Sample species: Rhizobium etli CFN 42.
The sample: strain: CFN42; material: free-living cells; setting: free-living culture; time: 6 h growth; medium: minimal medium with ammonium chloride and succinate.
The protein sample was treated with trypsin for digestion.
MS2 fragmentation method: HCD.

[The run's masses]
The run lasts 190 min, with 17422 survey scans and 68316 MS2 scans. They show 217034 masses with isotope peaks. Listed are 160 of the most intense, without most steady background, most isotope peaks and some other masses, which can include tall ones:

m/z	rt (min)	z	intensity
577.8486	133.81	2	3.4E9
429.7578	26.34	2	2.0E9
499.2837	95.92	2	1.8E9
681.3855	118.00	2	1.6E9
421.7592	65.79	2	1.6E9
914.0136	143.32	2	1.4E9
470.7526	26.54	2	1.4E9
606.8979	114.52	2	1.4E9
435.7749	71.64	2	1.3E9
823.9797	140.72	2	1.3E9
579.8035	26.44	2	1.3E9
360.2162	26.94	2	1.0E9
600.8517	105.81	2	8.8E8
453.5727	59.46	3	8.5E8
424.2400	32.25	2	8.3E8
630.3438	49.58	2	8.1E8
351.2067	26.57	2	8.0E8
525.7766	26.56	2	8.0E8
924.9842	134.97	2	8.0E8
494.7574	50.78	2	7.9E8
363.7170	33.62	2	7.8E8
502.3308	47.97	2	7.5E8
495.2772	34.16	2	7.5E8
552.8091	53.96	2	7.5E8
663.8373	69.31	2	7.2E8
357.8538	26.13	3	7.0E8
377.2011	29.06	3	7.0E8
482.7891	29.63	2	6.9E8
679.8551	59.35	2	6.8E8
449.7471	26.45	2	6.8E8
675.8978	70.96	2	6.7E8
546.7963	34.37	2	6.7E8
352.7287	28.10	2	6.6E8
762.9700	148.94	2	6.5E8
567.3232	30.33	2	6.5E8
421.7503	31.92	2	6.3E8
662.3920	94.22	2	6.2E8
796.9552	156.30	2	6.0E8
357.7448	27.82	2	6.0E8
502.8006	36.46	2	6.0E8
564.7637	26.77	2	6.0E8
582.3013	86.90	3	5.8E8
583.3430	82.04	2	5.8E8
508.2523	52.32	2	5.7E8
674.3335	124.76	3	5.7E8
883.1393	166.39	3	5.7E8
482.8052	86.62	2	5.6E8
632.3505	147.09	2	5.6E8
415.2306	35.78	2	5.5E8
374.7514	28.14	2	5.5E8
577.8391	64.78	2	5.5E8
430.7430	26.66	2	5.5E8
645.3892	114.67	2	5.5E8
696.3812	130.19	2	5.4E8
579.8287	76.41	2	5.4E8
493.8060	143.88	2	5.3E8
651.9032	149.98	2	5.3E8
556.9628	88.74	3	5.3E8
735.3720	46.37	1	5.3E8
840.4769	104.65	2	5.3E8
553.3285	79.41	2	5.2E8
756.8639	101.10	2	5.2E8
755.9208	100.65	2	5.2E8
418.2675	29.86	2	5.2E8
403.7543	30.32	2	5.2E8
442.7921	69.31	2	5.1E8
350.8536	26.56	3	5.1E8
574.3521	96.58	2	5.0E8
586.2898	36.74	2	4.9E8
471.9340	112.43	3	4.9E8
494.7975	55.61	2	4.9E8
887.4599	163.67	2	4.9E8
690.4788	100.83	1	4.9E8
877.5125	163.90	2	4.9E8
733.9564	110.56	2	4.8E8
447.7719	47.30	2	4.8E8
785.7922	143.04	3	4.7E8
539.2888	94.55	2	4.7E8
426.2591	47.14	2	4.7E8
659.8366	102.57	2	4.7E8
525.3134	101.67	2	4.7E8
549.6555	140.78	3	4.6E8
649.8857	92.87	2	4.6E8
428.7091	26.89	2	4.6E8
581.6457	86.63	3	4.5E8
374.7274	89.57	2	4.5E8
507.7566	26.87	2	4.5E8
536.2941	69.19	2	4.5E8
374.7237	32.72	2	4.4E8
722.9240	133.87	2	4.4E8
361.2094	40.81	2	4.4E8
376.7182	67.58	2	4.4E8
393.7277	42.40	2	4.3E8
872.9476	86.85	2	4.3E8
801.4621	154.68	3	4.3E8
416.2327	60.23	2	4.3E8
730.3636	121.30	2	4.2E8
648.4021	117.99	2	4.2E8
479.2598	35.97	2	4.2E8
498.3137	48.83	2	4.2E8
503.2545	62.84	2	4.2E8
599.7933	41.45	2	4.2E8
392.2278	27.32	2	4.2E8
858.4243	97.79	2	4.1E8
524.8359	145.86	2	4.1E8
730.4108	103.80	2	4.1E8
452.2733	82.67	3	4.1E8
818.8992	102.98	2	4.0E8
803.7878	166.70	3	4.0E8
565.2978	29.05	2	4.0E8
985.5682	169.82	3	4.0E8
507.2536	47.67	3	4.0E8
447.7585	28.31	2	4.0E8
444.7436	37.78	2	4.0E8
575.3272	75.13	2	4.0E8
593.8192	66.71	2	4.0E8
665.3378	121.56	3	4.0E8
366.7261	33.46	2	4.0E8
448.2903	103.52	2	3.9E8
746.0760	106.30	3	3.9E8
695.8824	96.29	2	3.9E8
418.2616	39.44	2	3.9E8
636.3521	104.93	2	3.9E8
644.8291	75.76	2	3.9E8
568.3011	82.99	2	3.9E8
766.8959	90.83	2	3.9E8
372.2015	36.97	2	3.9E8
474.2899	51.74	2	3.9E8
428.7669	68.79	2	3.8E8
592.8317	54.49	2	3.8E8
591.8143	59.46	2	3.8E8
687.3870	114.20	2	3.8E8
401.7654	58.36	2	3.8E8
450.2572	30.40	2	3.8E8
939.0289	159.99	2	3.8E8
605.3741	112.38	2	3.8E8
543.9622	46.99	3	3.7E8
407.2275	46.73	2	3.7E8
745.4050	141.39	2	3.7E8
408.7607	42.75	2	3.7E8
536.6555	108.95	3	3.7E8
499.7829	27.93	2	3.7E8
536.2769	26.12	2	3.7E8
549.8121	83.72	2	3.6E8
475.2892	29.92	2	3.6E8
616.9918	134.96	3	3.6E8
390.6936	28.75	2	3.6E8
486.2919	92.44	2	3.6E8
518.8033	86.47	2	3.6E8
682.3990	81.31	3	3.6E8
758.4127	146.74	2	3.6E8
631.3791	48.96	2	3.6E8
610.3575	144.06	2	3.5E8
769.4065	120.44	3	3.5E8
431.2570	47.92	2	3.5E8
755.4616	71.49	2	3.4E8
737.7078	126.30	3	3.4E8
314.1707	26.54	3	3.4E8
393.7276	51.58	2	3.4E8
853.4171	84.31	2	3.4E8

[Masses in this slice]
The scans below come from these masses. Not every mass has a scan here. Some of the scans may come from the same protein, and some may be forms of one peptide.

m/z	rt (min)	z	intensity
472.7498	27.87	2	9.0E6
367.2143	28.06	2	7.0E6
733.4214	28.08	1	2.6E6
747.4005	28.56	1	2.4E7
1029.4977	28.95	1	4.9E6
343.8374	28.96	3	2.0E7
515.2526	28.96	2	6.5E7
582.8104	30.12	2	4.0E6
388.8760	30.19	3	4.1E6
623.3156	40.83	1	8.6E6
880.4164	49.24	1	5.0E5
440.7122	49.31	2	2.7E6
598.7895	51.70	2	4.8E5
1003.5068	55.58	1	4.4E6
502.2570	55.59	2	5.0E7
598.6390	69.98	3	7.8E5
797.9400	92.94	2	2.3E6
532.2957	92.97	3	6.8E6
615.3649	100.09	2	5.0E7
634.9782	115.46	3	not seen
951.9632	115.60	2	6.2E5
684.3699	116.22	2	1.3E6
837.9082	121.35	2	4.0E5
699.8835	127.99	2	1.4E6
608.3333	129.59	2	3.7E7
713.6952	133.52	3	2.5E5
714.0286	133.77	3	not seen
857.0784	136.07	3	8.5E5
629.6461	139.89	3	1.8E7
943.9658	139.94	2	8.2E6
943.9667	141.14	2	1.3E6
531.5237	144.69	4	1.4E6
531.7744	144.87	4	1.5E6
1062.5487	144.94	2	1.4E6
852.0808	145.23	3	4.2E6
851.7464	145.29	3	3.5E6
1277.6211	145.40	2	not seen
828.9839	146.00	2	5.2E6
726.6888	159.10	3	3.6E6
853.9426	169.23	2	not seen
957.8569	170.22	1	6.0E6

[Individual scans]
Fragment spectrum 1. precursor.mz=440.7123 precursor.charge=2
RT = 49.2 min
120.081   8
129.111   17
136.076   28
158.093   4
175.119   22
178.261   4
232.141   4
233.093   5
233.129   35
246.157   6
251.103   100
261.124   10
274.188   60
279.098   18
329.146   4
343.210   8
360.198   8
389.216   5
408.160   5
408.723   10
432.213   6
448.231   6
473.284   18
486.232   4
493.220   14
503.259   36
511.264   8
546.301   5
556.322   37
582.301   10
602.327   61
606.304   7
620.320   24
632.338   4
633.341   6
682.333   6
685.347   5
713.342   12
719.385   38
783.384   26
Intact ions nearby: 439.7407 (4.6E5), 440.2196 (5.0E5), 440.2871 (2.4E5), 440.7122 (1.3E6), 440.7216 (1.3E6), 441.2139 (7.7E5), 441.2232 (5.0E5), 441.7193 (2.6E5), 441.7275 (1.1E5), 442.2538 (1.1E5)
Annotated peaks:
251.103: a2
602.327: y5
274.188: y2
503.259: y4
136.076: imm. Y
175.119: y1
279.098: b2
389.216: y3
486.232: y4-NH3
158.093: y1-NH3
329.146: int(VND)
Proposed peptide: DYVNDVR, high, 99%

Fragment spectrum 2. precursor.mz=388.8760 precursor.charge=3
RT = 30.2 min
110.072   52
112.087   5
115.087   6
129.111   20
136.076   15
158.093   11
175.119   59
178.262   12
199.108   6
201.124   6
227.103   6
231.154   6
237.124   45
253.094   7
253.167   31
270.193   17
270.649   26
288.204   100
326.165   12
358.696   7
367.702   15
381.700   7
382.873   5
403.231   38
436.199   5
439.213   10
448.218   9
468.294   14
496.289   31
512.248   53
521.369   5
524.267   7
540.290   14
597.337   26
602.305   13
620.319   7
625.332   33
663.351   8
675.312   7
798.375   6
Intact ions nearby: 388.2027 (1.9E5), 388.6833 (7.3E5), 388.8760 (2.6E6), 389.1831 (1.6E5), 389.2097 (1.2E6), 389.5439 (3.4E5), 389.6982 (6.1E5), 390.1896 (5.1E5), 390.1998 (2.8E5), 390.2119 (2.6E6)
Annotated peaks:
288.204: y2
175.119: y1
512.248: int(RPEE)
110.072: imm. H
403.231: y3
625.332: b5
253.167: b2-NH3
496.289: b4
270.649: y4++
597.337: a5
270.193: b2
540.290: y4
468.294: a4
326.165: y5-H2O++
158.093: y1-NH3
439.213: b7++
448.218: y7++
253.094: int(HD)
381.700: b6++
798.375: y6
227.103: int(PE)
199.108: int(PE-CO)
382.873: precursor-H2O+++
112.087: imm. R-NH3
Proposed peptide: IRPEEHDIR, high, 99%

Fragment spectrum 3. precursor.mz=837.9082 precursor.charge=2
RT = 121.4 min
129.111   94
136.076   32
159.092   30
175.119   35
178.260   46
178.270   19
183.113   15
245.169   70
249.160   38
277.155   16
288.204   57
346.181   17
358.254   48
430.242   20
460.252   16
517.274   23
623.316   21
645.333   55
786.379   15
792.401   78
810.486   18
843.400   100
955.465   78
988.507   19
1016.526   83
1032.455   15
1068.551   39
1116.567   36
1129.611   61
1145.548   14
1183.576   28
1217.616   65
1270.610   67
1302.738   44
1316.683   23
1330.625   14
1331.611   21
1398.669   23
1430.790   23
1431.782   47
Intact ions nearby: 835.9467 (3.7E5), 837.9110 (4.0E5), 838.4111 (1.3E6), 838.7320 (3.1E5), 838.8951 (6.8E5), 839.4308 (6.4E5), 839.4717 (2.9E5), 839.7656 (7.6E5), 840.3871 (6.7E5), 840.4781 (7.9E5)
Annotated peaks:
955.465: y9
792.401: y8
1270.610: y12
645.333: y7
1068.551: y10
249.160: a2
175.119: y1
136.076: imm. Y
1183.576: y11
517.274: y5
1398.669: y13
430.242: y4
277.155: b2
Proposed peptide: YLQSDLYFGASPSAR, high, 99%

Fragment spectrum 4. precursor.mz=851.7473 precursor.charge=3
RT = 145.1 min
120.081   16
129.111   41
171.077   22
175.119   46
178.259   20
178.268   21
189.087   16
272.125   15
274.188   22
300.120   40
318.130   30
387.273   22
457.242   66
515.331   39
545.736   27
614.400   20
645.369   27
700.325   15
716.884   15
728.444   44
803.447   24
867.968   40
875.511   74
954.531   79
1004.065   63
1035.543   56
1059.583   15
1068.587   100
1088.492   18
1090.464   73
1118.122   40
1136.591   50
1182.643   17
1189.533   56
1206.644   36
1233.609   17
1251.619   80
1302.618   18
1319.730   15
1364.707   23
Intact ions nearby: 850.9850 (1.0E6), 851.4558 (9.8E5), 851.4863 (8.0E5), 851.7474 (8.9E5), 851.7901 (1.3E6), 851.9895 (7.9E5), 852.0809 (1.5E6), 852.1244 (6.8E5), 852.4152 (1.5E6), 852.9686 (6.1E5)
Annotated peaks:
1251.619: y10
875.511: y7
1090.464: b10
1189.533: b11
1035.543: y8
1136.591: y9
175.119: y1
728.444: y6
515.331: y4
545.736: b10++
1364.707: y11
171.077: int(TS-H2O)
387.273: y3
274.188: y2
614.400: y5
1302.618: b12
1233.609: y10-H2O
120.081: imm. F
189.087: int(TS)
700.325: b6
Proposed peptide: FVHQGMTSSDVLDTC[+57.0215]FNVQLVR, high, 99%

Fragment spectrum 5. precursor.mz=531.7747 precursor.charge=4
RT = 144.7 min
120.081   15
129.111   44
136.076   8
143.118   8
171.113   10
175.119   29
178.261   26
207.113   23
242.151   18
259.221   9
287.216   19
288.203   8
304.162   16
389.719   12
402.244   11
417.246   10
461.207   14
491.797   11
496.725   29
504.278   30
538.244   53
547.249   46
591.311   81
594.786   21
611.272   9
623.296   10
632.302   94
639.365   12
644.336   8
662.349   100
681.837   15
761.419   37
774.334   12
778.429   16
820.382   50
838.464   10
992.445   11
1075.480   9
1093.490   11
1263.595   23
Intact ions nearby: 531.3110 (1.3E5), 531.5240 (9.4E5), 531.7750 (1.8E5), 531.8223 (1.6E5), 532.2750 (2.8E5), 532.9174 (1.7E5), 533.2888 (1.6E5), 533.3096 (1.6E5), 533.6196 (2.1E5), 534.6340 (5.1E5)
Annotated peaks:
662.349: y6
632.302: b11++
591.311: y5
538.244: b9-H2O++
547.249: b9++
761.419: y7
504.278: y4
496.725: b8++
175.119: y1
1263.595: b11
594.786: b10-H2O++
304.162: y2
120.081: imm. F
681.837: b12++
461.207: b7++
774.334: b6
992.445: b8
1093.490: b9
417.246: y3
171.113: int(LG)
623.296: b11-H2O++
611.272: b5
1075.480: b9-H2O
644.336: y6-H2O
136.076: imm. Y
143.118: int(LG-CO)
Proposed peptide: DRHAMYFATLGVVASSIER isolated at M+1, high, 99%

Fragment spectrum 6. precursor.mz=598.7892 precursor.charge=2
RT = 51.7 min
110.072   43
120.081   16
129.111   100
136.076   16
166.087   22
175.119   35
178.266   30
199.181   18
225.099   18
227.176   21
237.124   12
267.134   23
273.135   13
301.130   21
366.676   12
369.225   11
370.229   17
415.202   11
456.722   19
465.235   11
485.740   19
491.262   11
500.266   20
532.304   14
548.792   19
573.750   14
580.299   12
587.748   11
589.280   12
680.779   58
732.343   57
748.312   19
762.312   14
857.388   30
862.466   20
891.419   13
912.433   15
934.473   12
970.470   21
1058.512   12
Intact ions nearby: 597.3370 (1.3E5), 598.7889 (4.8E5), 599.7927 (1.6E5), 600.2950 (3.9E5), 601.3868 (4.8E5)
Annotated peaks:
732.343: b7
110.072: imm. H
267.134: y2
166.087: y1
456.722: b9-H2O++
225.099: b2
120.081: imm. F
912.433: b9-H2O
366.676: b7++
415.202: b8++
465.235: y4
Proposed peptide: SHGIHAEPTTF, high, 99%

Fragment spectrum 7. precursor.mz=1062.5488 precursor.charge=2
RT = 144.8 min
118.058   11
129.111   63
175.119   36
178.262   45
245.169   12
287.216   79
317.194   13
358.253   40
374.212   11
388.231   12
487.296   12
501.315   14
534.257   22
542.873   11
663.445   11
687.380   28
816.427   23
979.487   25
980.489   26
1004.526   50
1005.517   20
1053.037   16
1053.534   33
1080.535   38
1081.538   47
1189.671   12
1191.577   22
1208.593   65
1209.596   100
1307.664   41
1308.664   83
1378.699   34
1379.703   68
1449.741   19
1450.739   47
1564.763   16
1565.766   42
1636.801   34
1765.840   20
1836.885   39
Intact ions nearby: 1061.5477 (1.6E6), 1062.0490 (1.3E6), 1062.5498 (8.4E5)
Annotated peaks:
1004.526: y18++
175.119: y1
1053.534: precursor-NH3++
1053.037: precursor-H2O++
Proposed peptide: DRHAMYFATLGVVASSIER isolated at M+1, low, 60%

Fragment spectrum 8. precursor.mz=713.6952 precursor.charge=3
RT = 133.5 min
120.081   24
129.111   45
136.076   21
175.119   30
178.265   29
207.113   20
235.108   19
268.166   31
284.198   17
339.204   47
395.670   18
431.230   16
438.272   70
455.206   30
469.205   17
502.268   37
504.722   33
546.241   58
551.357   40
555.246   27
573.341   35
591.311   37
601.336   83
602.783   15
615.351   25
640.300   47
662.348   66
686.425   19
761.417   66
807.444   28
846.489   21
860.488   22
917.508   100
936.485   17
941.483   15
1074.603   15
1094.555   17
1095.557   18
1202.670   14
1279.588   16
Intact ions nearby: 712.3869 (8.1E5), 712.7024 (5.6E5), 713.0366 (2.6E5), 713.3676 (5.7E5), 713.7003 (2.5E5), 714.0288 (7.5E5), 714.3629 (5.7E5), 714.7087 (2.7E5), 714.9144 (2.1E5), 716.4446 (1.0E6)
Annotated peaks:
917.508: y9
662.348: y6
761.417: y7
546.241: b9-H2O++
640.300: b11++
591.311: y5
504.722: b8++
175.119: y1
555.246: b9++
120.081: imm. F
860.488: y8
136.076: imm. Y
395.670: b6++
469.205: b7++
1279.588: b11
602.783: b10-H2O++
1202.670: y12
Proposed peptide: DRHAM[+15.9949]YFATLGVVASSIER, high, 99%

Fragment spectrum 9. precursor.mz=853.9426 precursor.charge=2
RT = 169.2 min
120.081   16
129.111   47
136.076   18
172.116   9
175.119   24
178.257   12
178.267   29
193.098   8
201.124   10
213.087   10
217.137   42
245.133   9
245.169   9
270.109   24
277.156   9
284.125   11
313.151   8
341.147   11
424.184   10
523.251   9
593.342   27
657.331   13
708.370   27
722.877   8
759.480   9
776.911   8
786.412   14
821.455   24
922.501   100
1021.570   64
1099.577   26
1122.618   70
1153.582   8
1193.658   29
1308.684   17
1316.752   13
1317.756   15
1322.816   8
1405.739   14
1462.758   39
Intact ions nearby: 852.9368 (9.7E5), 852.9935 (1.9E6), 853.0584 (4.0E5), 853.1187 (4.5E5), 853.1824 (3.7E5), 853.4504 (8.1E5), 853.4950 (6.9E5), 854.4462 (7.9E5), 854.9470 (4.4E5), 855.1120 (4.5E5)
Annotated peaks:
922.501: y8
1122.618: y10
1021.570: y9
217.137: a2
1462.758: y14
1193.658: y11
593.342: y5
708.370: y6
270.109: int(GPD)
821.455: y7
175.119: y1
1308.684: y12
120.081: imm. F
1405.739: y13
284.125: int(PDA)
341.147: int(GPDA)
213.087: int(PD)
201.124: int(TV)
245.133: b2
722.877: y14-H2O++
Proposed peptide: MIGPDATVTLDFALSR, high, 99%

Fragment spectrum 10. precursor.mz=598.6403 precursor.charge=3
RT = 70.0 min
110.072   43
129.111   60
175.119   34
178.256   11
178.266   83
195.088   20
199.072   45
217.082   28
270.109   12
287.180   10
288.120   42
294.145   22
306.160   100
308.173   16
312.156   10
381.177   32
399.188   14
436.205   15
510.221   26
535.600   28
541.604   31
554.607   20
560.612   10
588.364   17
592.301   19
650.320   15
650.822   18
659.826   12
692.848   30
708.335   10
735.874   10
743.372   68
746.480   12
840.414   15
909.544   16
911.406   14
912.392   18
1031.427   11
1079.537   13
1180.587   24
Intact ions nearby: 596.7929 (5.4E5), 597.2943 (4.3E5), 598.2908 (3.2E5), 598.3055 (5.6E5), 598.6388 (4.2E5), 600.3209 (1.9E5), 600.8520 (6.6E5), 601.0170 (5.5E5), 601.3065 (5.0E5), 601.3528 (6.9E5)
Annotated peaks: -
Proposed peptide: none found

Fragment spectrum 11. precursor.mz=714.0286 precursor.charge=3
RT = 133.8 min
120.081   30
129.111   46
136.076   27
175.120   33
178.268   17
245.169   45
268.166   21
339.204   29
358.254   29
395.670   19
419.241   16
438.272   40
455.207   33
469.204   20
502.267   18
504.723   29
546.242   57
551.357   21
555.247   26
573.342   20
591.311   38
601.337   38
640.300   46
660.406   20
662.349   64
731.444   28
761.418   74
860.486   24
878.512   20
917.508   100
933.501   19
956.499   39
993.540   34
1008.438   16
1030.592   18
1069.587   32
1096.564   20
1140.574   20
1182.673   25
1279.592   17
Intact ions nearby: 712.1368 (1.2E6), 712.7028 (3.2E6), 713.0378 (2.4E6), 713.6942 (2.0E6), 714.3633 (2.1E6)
Annotated peaks:
917.508: y9
761.418: y7
662.349: y6
546.242: b9-H2O++
640.300: b11++
591.311: y5
175.120: y1
120.081: imm. F
504.723: b8++
136.076: imm. Y
555.247: b9++
860.486: y8
469.204: b7++
395.670: b6++
1030.592: y10
1279.592: b11
1008.438: b8
Proposed peptide: DRHAM[+15.9949]YFATLGVVASSIER isolated at M+1, high, 99%

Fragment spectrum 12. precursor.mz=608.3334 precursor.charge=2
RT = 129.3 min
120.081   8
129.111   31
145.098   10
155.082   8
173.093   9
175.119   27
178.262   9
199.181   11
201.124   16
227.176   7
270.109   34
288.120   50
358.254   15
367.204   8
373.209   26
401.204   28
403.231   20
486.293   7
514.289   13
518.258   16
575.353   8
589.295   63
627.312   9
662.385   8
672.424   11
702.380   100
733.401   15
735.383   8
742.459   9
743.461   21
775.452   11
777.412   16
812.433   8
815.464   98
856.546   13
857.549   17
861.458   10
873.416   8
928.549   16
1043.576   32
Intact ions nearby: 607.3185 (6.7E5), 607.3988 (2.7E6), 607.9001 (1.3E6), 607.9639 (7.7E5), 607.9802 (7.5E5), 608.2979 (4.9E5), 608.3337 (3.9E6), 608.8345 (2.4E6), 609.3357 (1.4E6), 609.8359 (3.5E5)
Annotated peaks:
702.380: y6
815.464: y7
589.295: y5
288.120: b3
270.109: b3-H2O
1043.576: y9
401.204: b4
175.119: y1
373.209: a4
403.231: y3
518.258: y4
928.549: y8
514.289: b5
199.181: int(IL-CO)
145.098: a2
173.093: b2
155.082: b2-H2O
486.293: a5
227.176: int(IL)
Proposed peptide: ATDILIADLDR, low, 50% or ATDILIADIDR, low, 50%
These differ only by I and L, which have the same mass.

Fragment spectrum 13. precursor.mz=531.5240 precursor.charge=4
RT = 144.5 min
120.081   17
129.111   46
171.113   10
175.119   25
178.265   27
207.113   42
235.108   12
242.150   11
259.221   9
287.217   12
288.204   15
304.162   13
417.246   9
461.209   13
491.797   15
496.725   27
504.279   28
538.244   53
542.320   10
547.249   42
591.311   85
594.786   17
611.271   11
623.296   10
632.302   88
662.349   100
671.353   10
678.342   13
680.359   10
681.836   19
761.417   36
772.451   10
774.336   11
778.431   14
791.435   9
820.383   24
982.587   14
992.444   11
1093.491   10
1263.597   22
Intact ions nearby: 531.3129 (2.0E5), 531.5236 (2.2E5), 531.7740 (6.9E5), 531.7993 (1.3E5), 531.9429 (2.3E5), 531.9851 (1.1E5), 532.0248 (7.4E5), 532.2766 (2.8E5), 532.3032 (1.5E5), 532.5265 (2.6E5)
Compared with scan 8, the neutral mass is about 16.00 Da lighter. The peaks in common include scan 8's y1, y5, y6 and y7. Moved by the same mass, divided by the ion's charge: scan 8's b7++ to 461.209, b8++ to 496.725, b9++ to 547.249, b11 to 1263.597, b11++ to 632.302.
Annotated peaks:
662.349: y6
632.302: b11++
591.311: y5
538.244: b9-H2O++
547.249: b9++
761.417: y7
504.279: y4
496.725: b8++
175.119: y1
1263.597: b11
681.836: b12++
594.786: b10-H2O++
120.081: imm. F
304.162: y2
461.209: b7++
992.444: b8
774.336: b6
611.271: b5
171.113: int(LG)
1093.491: b9
623.296: b11-H2O++
417.246: y3
Proposed peptide: DRHAMYFATLGVVASSIER, high, 99%

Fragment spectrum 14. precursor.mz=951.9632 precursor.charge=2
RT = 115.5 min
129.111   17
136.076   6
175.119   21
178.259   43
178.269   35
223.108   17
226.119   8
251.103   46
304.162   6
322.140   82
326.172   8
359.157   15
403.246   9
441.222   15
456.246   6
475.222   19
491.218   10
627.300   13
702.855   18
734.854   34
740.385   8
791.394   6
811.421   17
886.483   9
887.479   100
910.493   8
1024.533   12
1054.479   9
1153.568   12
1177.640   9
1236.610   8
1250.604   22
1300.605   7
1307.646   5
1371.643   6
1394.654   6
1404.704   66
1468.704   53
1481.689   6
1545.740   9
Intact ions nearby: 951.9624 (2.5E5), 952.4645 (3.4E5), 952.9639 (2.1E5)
Annotated peaks:
322.140: b3
1404.704: y12-CH4SO
1468.704: y12
251.103: b2
734.854: y12++
175.119: y1
702.855: y12-CH4SO++
223.108: a2
811.421: y6
441.222: y3
627.300: y4
1153.568: y9
1024.533: y8
740.385: y5
910.493: y7
1236.610: y10-CH4SO
1300.605: y10
304.162: y2
791.394: y13++
136.076: imm. Y
1371.643: y11
1307.646: y11-CH4SO
Proposed peptide: SYALPAM[+15.9949]ENVALWHER, high, 99%

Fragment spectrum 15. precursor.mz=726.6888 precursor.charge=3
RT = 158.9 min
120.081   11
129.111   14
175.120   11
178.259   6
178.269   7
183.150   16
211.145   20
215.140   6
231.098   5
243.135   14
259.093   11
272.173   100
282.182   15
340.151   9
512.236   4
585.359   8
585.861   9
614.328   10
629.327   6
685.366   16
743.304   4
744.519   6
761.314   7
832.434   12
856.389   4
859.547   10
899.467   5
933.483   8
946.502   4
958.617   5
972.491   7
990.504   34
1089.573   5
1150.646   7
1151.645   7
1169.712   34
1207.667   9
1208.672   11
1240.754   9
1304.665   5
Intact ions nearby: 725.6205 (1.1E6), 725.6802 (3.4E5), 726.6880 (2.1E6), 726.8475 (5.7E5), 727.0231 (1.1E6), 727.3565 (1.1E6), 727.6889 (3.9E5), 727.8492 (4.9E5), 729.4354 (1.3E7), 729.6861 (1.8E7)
Annotated peaks:
272.173: y2
990.504: y9
685.366: y6
832.434: y7
120.081: imm. F
175.120: y1
259.093: b2
614.328: y5
340.151: b3-H2O
933.483: y8
761.314: b7
972.491: y9-H2O
1304.665: y13
1089.573: y10
231.098: a2
856.389: b8-H2O
512.236: b5-H2O
743.304: b7-H2O
Proposed peptide: EEVATC[+57.0215]AISGAVGTFANIDPR, high, 99%

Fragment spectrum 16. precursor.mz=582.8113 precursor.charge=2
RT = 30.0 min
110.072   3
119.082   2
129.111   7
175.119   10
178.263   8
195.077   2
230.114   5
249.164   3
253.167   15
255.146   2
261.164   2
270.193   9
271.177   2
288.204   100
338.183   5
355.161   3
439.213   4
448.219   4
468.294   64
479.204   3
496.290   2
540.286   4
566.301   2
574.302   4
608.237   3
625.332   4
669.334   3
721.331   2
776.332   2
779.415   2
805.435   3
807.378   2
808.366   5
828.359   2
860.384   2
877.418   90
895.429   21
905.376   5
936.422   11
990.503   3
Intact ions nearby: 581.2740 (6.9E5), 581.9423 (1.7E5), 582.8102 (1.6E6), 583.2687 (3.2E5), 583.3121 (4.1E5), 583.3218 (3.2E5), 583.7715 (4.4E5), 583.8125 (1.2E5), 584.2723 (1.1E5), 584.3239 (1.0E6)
The same neutral mass as scan 2, in a different charge state and at about the same time. Shared peaks include that scan's b2, b4, b5, b7++, y1, y2, y4 and y7++.
Annotated peaks:
288.204: y2
877.418: b7
468.294: a4
895.429: y7
253.167: b2-NH3
175.119: y1
270.193: b2
448.219: y7++
439.213: b7++
574.302: precursor-NH3++
625.332: b5
540.286: y4
990.503: b8
110.072: imm. H
669.334: y5
271.177: y2-NH3
860.384: b7-NH3
496.290: b4
Proposed peptide: IRPEEHDIR, high, 99%

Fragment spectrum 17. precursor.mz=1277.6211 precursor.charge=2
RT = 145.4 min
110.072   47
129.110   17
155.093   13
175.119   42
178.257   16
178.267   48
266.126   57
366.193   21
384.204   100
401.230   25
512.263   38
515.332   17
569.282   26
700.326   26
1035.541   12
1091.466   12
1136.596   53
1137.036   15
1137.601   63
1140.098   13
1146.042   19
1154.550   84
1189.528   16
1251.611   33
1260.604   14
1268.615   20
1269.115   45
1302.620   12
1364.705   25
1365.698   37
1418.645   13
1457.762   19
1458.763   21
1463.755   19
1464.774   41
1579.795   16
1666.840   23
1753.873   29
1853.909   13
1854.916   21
Annotated peaks:
384.204: b3
1137.601: y9 13C
266.126: int(HQ)
1136.596: y9
110.072: imm. H
1269.115: precursor-NH3++ 13C
175.119: y1
512.263: b4
1365.698: y11 13C
1251.611: y10
700.326: b6
569.282: b5
1364.705: y11
1854.916: y16 13C
366.193: b3-H2O
1268.615: precursor-NH3++
515.332: y4
1189.528: b11
1853.909: y16
1302.620: b12
1035.541: y8
Proposed peptide: FVHQGMTSSDVLDTC[+57.0215]FNVQLVR isolated at M+1, high, 99%

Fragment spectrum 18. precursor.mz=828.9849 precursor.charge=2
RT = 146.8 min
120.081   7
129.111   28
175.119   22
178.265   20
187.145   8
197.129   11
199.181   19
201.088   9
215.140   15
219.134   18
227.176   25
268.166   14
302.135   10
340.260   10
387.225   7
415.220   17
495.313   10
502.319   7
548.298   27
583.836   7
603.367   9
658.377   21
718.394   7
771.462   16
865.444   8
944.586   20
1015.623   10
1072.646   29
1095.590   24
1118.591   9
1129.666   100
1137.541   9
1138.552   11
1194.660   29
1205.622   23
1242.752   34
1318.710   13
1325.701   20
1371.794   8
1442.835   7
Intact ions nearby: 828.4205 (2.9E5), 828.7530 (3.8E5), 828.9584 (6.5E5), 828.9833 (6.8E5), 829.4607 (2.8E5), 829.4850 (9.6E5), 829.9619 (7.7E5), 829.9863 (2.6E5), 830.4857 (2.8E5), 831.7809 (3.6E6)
Annotated peaks: -
Proposed peptide: no peptide assigned

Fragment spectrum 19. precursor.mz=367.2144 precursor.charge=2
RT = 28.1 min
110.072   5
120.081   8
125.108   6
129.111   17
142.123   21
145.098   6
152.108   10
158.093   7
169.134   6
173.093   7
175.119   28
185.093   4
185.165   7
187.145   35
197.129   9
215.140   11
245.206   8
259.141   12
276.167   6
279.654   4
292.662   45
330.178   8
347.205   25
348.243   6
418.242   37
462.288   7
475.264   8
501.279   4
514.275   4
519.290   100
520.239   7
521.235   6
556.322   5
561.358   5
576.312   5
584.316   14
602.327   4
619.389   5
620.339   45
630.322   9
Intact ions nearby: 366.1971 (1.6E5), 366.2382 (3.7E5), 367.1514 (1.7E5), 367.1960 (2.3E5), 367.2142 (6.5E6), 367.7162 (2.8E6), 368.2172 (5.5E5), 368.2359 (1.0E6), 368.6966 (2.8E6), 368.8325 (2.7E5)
Annotated peaks:
519.290: y5
620.339: y6
418.242: y4
187.145: a2
175.119: y1
347.205: y3
259.141: y2-NH3
215.140: b2
197.129: b2-H2O
330.178: y3-NH3
173.093: int(TA)
158.093: y1-NH3
276.167: y2
145.098: int(TA-CO)
602.327: y6-H2O
501.279: y5-H2O
Proposed peptide: LTTAATR, high, 99%

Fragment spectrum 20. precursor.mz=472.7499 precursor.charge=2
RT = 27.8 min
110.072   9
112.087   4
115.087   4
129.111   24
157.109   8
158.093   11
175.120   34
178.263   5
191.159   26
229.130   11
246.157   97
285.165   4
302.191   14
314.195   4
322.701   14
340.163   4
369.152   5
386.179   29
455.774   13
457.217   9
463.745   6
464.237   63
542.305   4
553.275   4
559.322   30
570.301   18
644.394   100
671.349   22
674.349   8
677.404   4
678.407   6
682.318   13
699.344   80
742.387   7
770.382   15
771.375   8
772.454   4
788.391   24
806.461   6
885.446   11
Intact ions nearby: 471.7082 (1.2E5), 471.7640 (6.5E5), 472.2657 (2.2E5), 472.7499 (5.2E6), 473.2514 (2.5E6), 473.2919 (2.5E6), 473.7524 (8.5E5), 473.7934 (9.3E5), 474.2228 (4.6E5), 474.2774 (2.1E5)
Annotated peaks:
246.157: y2
699.344: b6
464.237: precursor-NH3++
175.120: y1
559.322: y5
386.179: b3
788.391: y7
671.349: a6
570.301: b5
770.382: b7
682.318: b6-NH3
229.130: y2-NH3
158.093: y1-NH3
457.217: b4
157.109: y1-H2O
674.349: y6
742.387: a7
463.745: precursor-H2O++
369.152: b3-NH3
112.087: imm. R-NH3
542.305: a5
553.275: b5-NH3
Proposed peptide: RNDALEAR, high, 99%

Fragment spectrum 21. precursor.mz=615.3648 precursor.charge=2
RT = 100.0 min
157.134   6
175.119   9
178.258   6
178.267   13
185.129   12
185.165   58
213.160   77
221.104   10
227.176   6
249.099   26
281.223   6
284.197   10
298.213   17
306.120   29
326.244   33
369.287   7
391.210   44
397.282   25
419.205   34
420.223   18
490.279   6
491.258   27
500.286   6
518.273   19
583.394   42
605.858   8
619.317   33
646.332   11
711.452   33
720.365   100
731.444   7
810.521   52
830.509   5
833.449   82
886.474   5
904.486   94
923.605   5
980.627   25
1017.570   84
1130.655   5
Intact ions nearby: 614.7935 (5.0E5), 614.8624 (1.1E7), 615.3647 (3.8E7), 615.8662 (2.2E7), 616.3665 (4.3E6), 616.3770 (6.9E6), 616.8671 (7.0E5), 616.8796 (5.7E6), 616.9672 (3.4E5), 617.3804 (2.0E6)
Annotated peaks:
720.365: y7
904.486: y9
1017.570: y10
833.449: y8
213.160: b2
185.165: a2
326.244: b3
619.317: y6
491.258: y5
397.282: b4
420.223: y4
298.213: int(LLA)
185.129: int(LA)
175.119: y1
369.287: a4
227.176: int(LL)
500.286: y10-H2O++
157.134: int(LA-CO)
886.474: y9-H2O
1130.655: y11
Proposed peptide: VLLALTQAGTSR, high, 99%

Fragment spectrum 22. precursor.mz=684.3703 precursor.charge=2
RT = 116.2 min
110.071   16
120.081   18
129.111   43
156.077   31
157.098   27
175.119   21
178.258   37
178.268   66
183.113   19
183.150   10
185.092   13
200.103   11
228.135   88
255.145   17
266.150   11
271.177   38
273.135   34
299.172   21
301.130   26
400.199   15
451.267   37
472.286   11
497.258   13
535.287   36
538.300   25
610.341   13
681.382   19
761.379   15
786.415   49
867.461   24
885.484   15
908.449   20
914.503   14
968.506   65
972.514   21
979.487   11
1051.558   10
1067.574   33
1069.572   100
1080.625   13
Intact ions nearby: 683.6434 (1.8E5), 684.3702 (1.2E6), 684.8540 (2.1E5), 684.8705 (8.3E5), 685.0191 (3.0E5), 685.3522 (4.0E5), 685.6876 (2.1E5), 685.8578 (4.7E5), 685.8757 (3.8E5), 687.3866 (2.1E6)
Annotated peaks:
1069.572: y10
228.135: b3
786.415: y7
271.177: a4
451.267: y4
535.287: y10++
156.077: y1
157.098: b2
538.300: y5
299.172: b4
972.514: y9
120.081: imm. F
255.145: y2
110.071: imm. H
885.484: y8
185.092: int(PS)
200.103: int(GAA)
1051.558: y10-H2O
Proposed peptide: VGAAPSVTFSPVVH, high, 99%

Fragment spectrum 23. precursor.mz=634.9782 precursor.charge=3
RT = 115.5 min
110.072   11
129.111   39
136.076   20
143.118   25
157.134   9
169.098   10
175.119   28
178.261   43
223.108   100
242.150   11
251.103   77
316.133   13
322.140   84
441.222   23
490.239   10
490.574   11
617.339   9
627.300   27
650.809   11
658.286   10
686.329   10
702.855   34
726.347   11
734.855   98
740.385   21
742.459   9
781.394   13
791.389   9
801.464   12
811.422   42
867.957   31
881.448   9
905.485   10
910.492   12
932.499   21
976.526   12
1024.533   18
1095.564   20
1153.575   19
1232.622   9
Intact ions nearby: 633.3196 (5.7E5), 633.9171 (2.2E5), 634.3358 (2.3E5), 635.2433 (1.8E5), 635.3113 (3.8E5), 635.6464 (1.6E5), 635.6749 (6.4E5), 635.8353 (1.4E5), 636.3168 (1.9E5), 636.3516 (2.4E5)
Same neutral mass as scan 14, in a different charge state and at about the same time. Recurring here: that scan's y4, y5, y6, y7, y8, y9, y12++ and y13++.
Annotated peaks:
223.108: a2
734.855: y12++
322.140: b3
251.103: b2
811.422: y6
702.855: y12-CH4SO++
175.119: y1
627.300: y4
441.222: y3
740.385: y5
136.076: imm. Y
1153.575: y9
1024.533: y8
316.133: int(PAM[+15.9949])
910.492: y7
650.809: y10++
110.072: imm. H
726.347: y12-NH3++
658.286: int(PAM[+15.9949]ENV)
686.329: y11++
169.098: int(PA)
791.389: y13++
Proposed peptide: SYALPAM[+15.9949]ENVALWHER, high, 99%

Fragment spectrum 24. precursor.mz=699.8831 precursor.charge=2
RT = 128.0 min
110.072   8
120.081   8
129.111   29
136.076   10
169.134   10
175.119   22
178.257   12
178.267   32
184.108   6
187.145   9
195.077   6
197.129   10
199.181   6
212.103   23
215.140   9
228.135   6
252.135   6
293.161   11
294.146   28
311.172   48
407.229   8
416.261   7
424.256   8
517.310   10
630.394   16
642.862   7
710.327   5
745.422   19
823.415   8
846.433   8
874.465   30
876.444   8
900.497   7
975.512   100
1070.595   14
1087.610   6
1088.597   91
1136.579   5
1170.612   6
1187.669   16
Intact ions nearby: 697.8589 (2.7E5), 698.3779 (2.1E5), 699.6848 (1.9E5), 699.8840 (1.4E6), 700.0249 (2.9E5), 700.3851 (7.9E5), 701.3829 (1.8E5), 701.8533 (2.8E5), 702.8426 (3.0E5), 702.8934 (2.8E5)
Annotated peaks:
975.512: y9
1088.597: y10
311.172: b3
874.465: y8
294.146: b3-NH3
212.103: b2
175.119: y1
745.422: y7
1187.669: y11
630.394: y6
1070.595: y10-H2O
293.161: b3-H2O
517.310: y5
197.129: int(PV)
169.134: int(PV-CO)
187.145: int(LT-CO)
215.140: int(LT)
407.229: b4-NH3
424.256: b4
642.862: y12++
416.261: y4
184.108: a2
195.077: b2-NH3
1136.579: b11-NH3
Proposed peptide: NPVLTEN[+0.9840]LTGLAR, high, 99%

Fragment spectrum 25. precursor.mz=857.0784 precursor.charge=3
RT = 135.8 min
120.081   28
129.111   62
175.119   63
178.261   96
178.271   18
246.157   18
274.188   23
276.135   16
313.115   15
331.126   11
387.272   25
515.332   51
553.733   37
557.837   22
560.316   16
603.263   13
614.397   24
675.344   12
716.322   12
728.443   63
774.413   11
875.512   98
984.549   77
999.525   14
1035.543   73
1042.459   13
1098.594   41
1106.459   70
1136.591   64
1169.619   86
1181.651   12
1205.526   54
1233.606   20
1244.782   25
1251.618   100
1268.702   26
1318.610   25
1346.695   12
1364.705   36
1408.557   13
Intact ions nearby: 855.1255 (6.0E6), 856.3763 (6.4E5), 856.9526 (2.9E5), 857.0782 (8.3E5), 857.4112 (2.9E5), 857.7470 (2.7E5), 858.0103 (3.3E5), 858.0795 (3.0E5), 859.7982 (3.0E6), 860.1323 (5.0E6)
Relative to scan 4, the neutral mass is about 15.99 Da heavier. Recurring here: scan 4's y4, y5, y6, y7, y8, y9, y10 and y11. Moved by the same mass, divided by the ion's charge: scan 4's b6 to 716.322, b10 to 1106.459, b10++ to 553.733, b11 to 1205.526, b12 to 1318.610.
Annotated peaks:
1251.618: y10
875.512: y7
1035.543: y8
1106.459: b10
1136.591: y9
175.119: y1
728.443: y6
1205.526: b11
515.332: y4
553.733: b10++
1364.705: y11
120.081: imm. F
1318.610: b12
387.272: y3
614.397: y5
274.188: y2
1233.606: y10-H2O
603.263: b11++
1042.459: b10-CH4SO
1346.695: y11-H2O
716.322: b6
Proposed peptide: FVHQGM[+15.9949]TSSDVLDTC[+57.0215]FNVQLVR, high, 99%

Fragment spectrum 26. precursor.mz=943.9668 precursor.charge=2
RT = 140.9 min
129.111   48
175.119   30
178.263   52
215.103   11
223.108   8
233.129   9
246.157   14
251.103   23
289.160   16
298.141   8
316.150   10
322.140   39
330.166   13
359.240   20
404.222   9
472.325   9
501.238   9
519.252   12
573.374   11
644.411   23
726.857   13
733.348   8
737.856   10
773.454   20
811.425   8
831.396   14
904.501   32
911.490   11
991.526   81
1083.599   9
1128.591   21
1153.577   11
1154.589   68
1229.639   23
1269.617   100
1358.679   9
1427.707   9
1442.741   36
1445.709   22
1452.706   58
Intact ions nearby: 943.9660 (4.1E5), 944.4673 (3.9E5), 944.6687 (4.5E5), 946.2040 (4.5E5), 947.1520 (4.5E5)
Compared with scan 14, the neutral mass is about 15.99 Da lighter. Shared peaks include scan 14's b2, b3, y1, y6 and y9. Shifted by that mass, divided by the ion's charge: scan 14's y12 to 1452.706, y12++ to 726.857.
Annotated peaks:
1452.706: y12
322.140: b3
175.119: y1
251.103: b2
726.857: y12++
1153.577: y9
811.425: y6
223.108: a2
Proposed peptide: SYALPAMENVALWHER, fairly high, 90%

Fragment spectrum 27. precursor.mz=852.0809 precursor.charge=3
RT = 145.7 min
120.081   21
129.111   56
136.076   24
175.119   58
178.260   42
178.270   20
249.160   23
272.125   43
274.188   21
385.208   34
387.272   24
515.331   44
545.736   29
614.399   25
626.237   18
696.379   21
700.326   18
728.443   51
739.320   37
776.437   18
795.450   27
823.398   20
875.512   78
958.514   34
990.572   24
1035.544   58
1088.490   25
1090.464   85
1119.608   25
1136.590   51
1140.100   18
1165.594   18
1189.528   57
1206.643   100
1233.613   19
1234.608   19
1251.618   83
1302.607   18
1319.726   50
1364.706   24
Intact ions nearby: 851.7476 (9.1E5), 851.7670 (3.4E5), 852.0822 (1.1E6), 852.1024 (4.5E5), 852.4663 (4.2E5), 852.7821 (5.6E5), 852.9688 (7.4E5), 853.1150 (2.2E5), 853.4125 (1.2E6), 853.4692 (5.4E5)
Annotated peaks:
1090.464: b10
1251.618: y10
875.512: y7
175.119: y1
1035.544: y8
1189.528: b11
728.443: y6
1136.590: y9
515.331: y4
545.736: b10++
614.399: y5
1364.706: y11
387.272: y3
120.081: imm. F
274.188: y2
1234.608: y10-H2O 13C
1233.613: y10-H2O
700.326: b6
1302.607: b12
Proposed peptide: FVHQGMTSSDVLDTC[+57.0215]FNVQLVR isolated at M+1, high, 99%

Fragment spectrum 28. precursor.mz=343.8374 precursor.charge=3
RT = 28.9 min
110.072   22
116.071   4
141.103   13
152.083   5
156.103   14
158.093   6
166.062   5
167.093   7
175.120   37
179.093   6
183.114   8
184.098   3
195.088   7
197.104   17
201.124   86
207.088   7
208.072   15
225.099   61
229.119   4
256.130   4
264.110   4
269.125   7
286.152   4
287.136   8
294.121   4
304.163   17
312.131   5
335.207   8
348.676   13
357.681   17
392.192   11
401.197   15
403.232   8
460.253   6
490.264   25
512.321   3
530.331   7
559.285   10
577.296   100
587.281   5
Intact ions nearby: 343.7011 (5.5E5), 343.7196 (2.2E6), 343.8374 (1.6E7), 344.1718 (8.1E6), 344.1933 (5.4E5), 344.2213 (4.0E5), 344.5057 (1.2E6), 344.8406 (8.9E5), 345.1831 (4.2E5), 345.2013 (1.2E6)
Annotated peaks:
577.296: y5
201.124: a2
225.099: int(SH)
175.120: y1
490.264: y4
110.072: imm. H
304.163: y2
357.681: y6++
197.104: int(SH-CO)
401.197: y7++
348.676: y6-H2O++
392.192: y7-H2O++
559.285: y5-H2O
287.136: y2-NH3
403.232: y3
207.088: int(SH-H2O)
158.093: y1-NH3
312.131: int(SHS)
294.121: int(SHS-H2O)
286.152: y2-H2O
229.119: b2
Proposed peptide: DISHSSVER, high, 99%

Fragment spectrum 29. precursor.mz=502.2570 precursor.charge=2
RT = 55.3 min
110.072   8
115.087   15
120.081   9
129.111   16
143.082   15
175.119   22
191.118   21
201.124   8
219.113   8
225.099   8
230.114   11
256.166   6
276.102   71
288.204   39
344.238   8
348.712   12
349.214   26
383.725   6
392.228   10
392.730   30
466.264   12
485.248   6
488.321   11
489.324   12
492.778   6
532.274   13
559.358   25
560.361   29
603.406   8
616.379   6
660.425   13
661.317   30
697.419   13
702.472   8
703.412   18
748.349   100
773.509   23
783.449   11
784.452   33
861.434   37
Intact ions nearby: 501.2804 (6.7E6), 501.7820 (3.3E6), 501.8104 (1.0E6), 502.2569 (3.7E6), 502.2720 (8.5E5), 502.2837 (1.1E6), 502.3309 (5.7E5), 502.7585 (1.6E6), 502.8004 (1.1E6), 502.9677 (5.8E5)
Annotated peaks:
748.349: y6
288.204: y2
861.434: y7
661.317: y5
175.119: y1
115.087: a2
143.082: b2
532.274: y4
256.166: b3
Proposed peptide: AALSEEDIR, high, 99%

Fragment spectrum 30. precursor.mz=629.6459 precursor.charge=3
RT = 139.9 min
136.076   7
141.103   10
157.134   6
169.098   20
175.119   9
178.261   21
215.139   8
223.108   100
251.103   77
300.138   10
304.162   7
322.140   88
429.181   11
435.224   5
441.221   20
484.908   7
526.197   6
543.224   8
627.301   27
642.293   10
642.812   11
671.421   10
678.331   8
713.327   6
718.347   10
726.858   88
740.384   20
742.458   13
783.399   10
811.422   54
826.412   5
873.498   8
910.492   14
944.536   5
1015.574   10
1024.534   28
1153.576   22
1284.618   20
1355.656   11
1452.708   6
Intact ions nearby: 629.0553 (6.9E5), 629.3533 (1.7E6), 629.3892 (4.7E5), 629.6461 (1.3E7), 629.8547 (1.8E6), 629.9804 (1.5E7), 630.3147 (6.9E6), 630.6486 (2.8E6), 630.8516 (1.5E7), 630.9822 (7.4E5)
Same neutral mass as scan 26, in a different charge state. Recurring here: scan 26's b2, b3, y1, y6, y9, y12 and y12++.
Annotated peaks:
223.108: a2
322.140: b3
726.858: y12++
251.103: b2
811.422: y6
1024.534: y8
627.301: y4
1153.576: y9
169.098: int(PA)
1284.618: y10
441.221: y3
740.384: y5
910.492: y7
429.181: int(PAME)
642.812: y10++
1355.656: y11
783.399: y13++
141.103: int(PA-CO)
718.347: y12-NH3++
300.138: int(PAM)
642.293: int(PAMENV)
175.119: y1
543.224: int(PAMEN)
678.331: y11++
136.076: imm. Y
304.162: y2
1452.708: y12
435.224: b4
Proposed peptide: SYALPAMENVALWHER, high, 99%

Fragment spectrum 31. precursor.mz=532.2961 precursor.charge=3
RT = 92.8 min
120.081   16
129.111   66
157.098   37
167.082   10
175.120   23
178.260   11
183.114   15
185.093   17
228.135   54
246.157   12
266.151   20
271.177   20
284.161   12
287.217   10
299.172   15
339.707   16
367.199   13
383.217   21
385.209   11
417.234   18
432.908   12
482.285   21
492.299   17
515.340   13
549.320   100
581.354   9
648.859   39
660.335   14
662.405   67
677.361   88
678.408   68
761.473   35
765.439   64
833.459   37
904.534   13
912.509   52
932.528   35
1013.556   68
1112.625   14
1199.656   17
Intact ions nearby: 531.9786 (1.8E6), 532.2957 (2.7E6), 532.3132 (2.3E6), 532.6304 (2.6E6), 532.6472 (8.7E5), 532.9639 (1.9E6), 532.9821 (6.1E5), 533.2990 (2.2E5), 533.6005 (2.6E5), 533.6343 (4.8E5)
Compared with scan 22, the neutral mass is about 227.14 Da heavier. The peaks in common include that scan's b2, b3 and b4. Shifted by that mass: scan 22's y1 to 383.217 (y3 here), y2 to 482.285 (y4 here), y4 to 678.408 (y6 here), y5 to 765.439 (y7 here), y7 to 1013.556 (y9 here).
Annotated peaks:
1013.556: y9
678.408: y6
765.439: y7
228.135: b3
912.509: y8
648.859: y12++
157.098: b2
175.120: y1
482.285: y4
383.217: y3
271.177: a4
266.151: int(PSV-H2O)
185.093: int(PS)
1199.656: y11
339.707: y6++
120.081: imm. F
299.172: b4
1112.625: y10
284.161: int(PSV)
246.157: y2
385.209: int(PSVT)
167.082: int(PS-H2O)
581.354: y5
Proposed peptide: VGAAPSVTFSPVVHAR, high, 99%

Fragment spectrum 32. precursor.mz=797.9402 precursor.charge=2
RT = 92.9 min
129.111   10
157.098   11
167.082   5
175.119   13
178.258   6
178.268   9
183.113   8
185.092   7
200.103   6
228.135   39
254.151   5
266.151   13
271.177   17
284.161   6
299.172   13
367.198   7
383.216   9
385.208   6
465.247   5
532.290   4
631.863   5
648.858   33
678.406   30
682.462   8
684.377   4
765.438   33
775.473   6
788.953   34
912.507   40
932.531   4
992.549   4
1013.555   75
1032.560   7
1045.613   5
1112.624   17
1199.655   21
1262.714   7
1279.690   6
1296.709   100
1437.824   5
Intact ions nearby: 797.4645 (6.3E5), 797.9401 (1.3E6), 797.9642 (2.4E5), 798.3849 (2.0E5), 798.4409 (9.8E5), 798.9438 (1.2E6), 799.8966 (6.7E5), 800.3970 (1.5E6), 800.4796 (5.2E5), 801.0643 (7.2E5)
The same neutral mass as scan 31, in a different charge state and at about the same time. The peaks in common include that scan's y3, y6, y7, y8, y9, y10, y11 and y12++.
Annotated peaks:
1296.709: y12
1013.555: y9
912.507: y8
228.135: b3
765.438: y7
648.858: y12++
678.406: y6
1199.655: y11
1112.624: y10
271.177: a4
175.119: y1
299.172: b4
266.151: int(PSV-H2O)
157.098: b2
383.216: y3
185.092: int(PS)
385.208: int(PSVT)
284.161: int(PSV)
200.103: int(GAA)
1279.690: y12-NH3
167.082: int(PS-H2O)
465.247: b6-H2O
684.377: y13++
Proposed peptide: VGAAPSVTFSPVVHAR, high, 99%

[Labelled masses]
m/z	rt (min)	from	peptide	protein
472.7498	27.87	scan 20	RNDALEAR	ligA
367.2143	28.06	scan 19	LTTAATR	ligA
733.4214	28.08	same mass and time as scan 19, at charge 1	LTTAATR	ligA
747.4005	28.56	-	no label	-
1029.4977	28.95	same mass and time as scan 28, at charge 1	DISHSSVER	purB
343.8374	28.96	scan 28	DISHSSVER	purB
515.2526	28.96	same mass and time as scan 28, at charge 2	DISHSSVER	purB
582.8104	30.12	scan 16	IRPEEHDIR	ligA
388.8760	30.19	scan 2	IRPEEHDIR	ligA
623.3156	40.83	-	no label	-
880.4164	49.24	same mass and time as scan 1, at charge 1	DYVNDVR	Permease protein (Q2KA44)
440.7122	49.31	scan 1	DYVNDVR	Permease protein (Q2KA44)
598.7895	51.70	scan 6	SHGIHAEPTTF	purB
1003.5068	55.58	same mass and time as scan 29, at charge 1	AALSEEDIR	purB
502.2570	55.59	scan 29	AALSEEDIR	purB
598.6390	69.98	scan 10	no label	-
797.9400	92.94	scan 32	VGAAPSVTFSPVVHAR	ligA
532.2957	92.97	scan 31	VGAAPSVTFSPVVHAR	ligA
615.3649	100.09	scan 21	VLLALTQAGTSR	purB
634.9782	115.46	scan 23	SYALPAM[+15.9949]ENVALWHER	purB
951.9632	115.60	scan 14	SYALPAM[+15.9949]ENVALWHER	purB
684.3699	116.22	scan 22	VGAAPSVTFSPVVH	ligA
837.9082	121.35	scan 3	YLQSDLYFGASPSAR	Permease protein (Q2KA44)
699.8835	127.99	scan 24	NPVLTEN[+0.9840]LTGLAR	purB
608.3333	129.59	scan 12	ATDILIADLDR (I or L uncertain)	purB
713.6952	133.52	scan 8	DRHAM[+15.9949]YFATLGVVASSIER	purB
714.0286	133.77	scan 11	DRHAM[+15.9949]YFATLGVVASSIER isolated at M+1	purB
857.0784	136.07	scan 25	FVHQGM[+15.9949]TSSDVLDTC[+57.0215]FNVQLVR	purB
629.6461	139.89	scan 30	SYALPAMENVALWHER	purB
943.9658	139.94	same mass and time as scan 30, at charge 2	SYALPAMENVALWHER	purB
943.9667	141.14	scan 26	SYALPAMENVALWHER	purB
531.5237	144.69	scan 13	DRHAMYFATLGVVASSIER	purB
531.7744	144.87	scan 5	DRHAMYFATLGVVASSIER isolated at M+1	purB
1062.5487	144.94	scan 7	DRHAMYFATLGVVASSIER isolated at M+1 (uncertain)	purB, if the peptide is right
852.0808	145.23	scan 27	FVHQGMTSSDVLDTC[+57.0215]FNVQLVR isolated at M+1	purB
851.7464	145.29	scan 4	FVHQGMTSSDVLDTC[+57.0215]FNVQLVR	purB
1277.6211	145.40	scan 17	FVHQGMTSSDVLDTC[+57.0215]FNVQLVR isolated at M+1	purB
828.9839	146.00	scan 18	no label	-
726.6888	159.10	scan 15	EEVATC[+57.0215]AISGAVGTFANIDPR	purB
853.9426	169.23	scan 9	MIGPDATVTLDFALSR	purB
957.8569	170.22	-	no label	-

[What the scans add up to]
- Scans 1 and 3: 2 peptides of Permease protein (RHE_CH01489, Q2KA44). These scans cover residues 193-199 and 350-364 of its 374 residues.
- Scans 2, 16, 19, 20, 22, 31 and 32: 5 peptides of DNA ligase (ligA, Q2K6D3). These scans cover residues 53-60, 74-89, 144-150 and 386-394 of its 718 residues.
- Scans 4, 5, 6, 8, 9, 11, 12, 13, 14, 15, 17, 21, 23, 24, 25, 26, 27, 28, 29 and 30: 11 peptides of Adenylosuccinate lyase (purB, Q2K7Y3). These scans cover residues 90-122, 143-153, 176-196, 220-238, 273-285, 289-329, 360-371 and 404-412 of its 435 residues. Scan 7 may belong here too.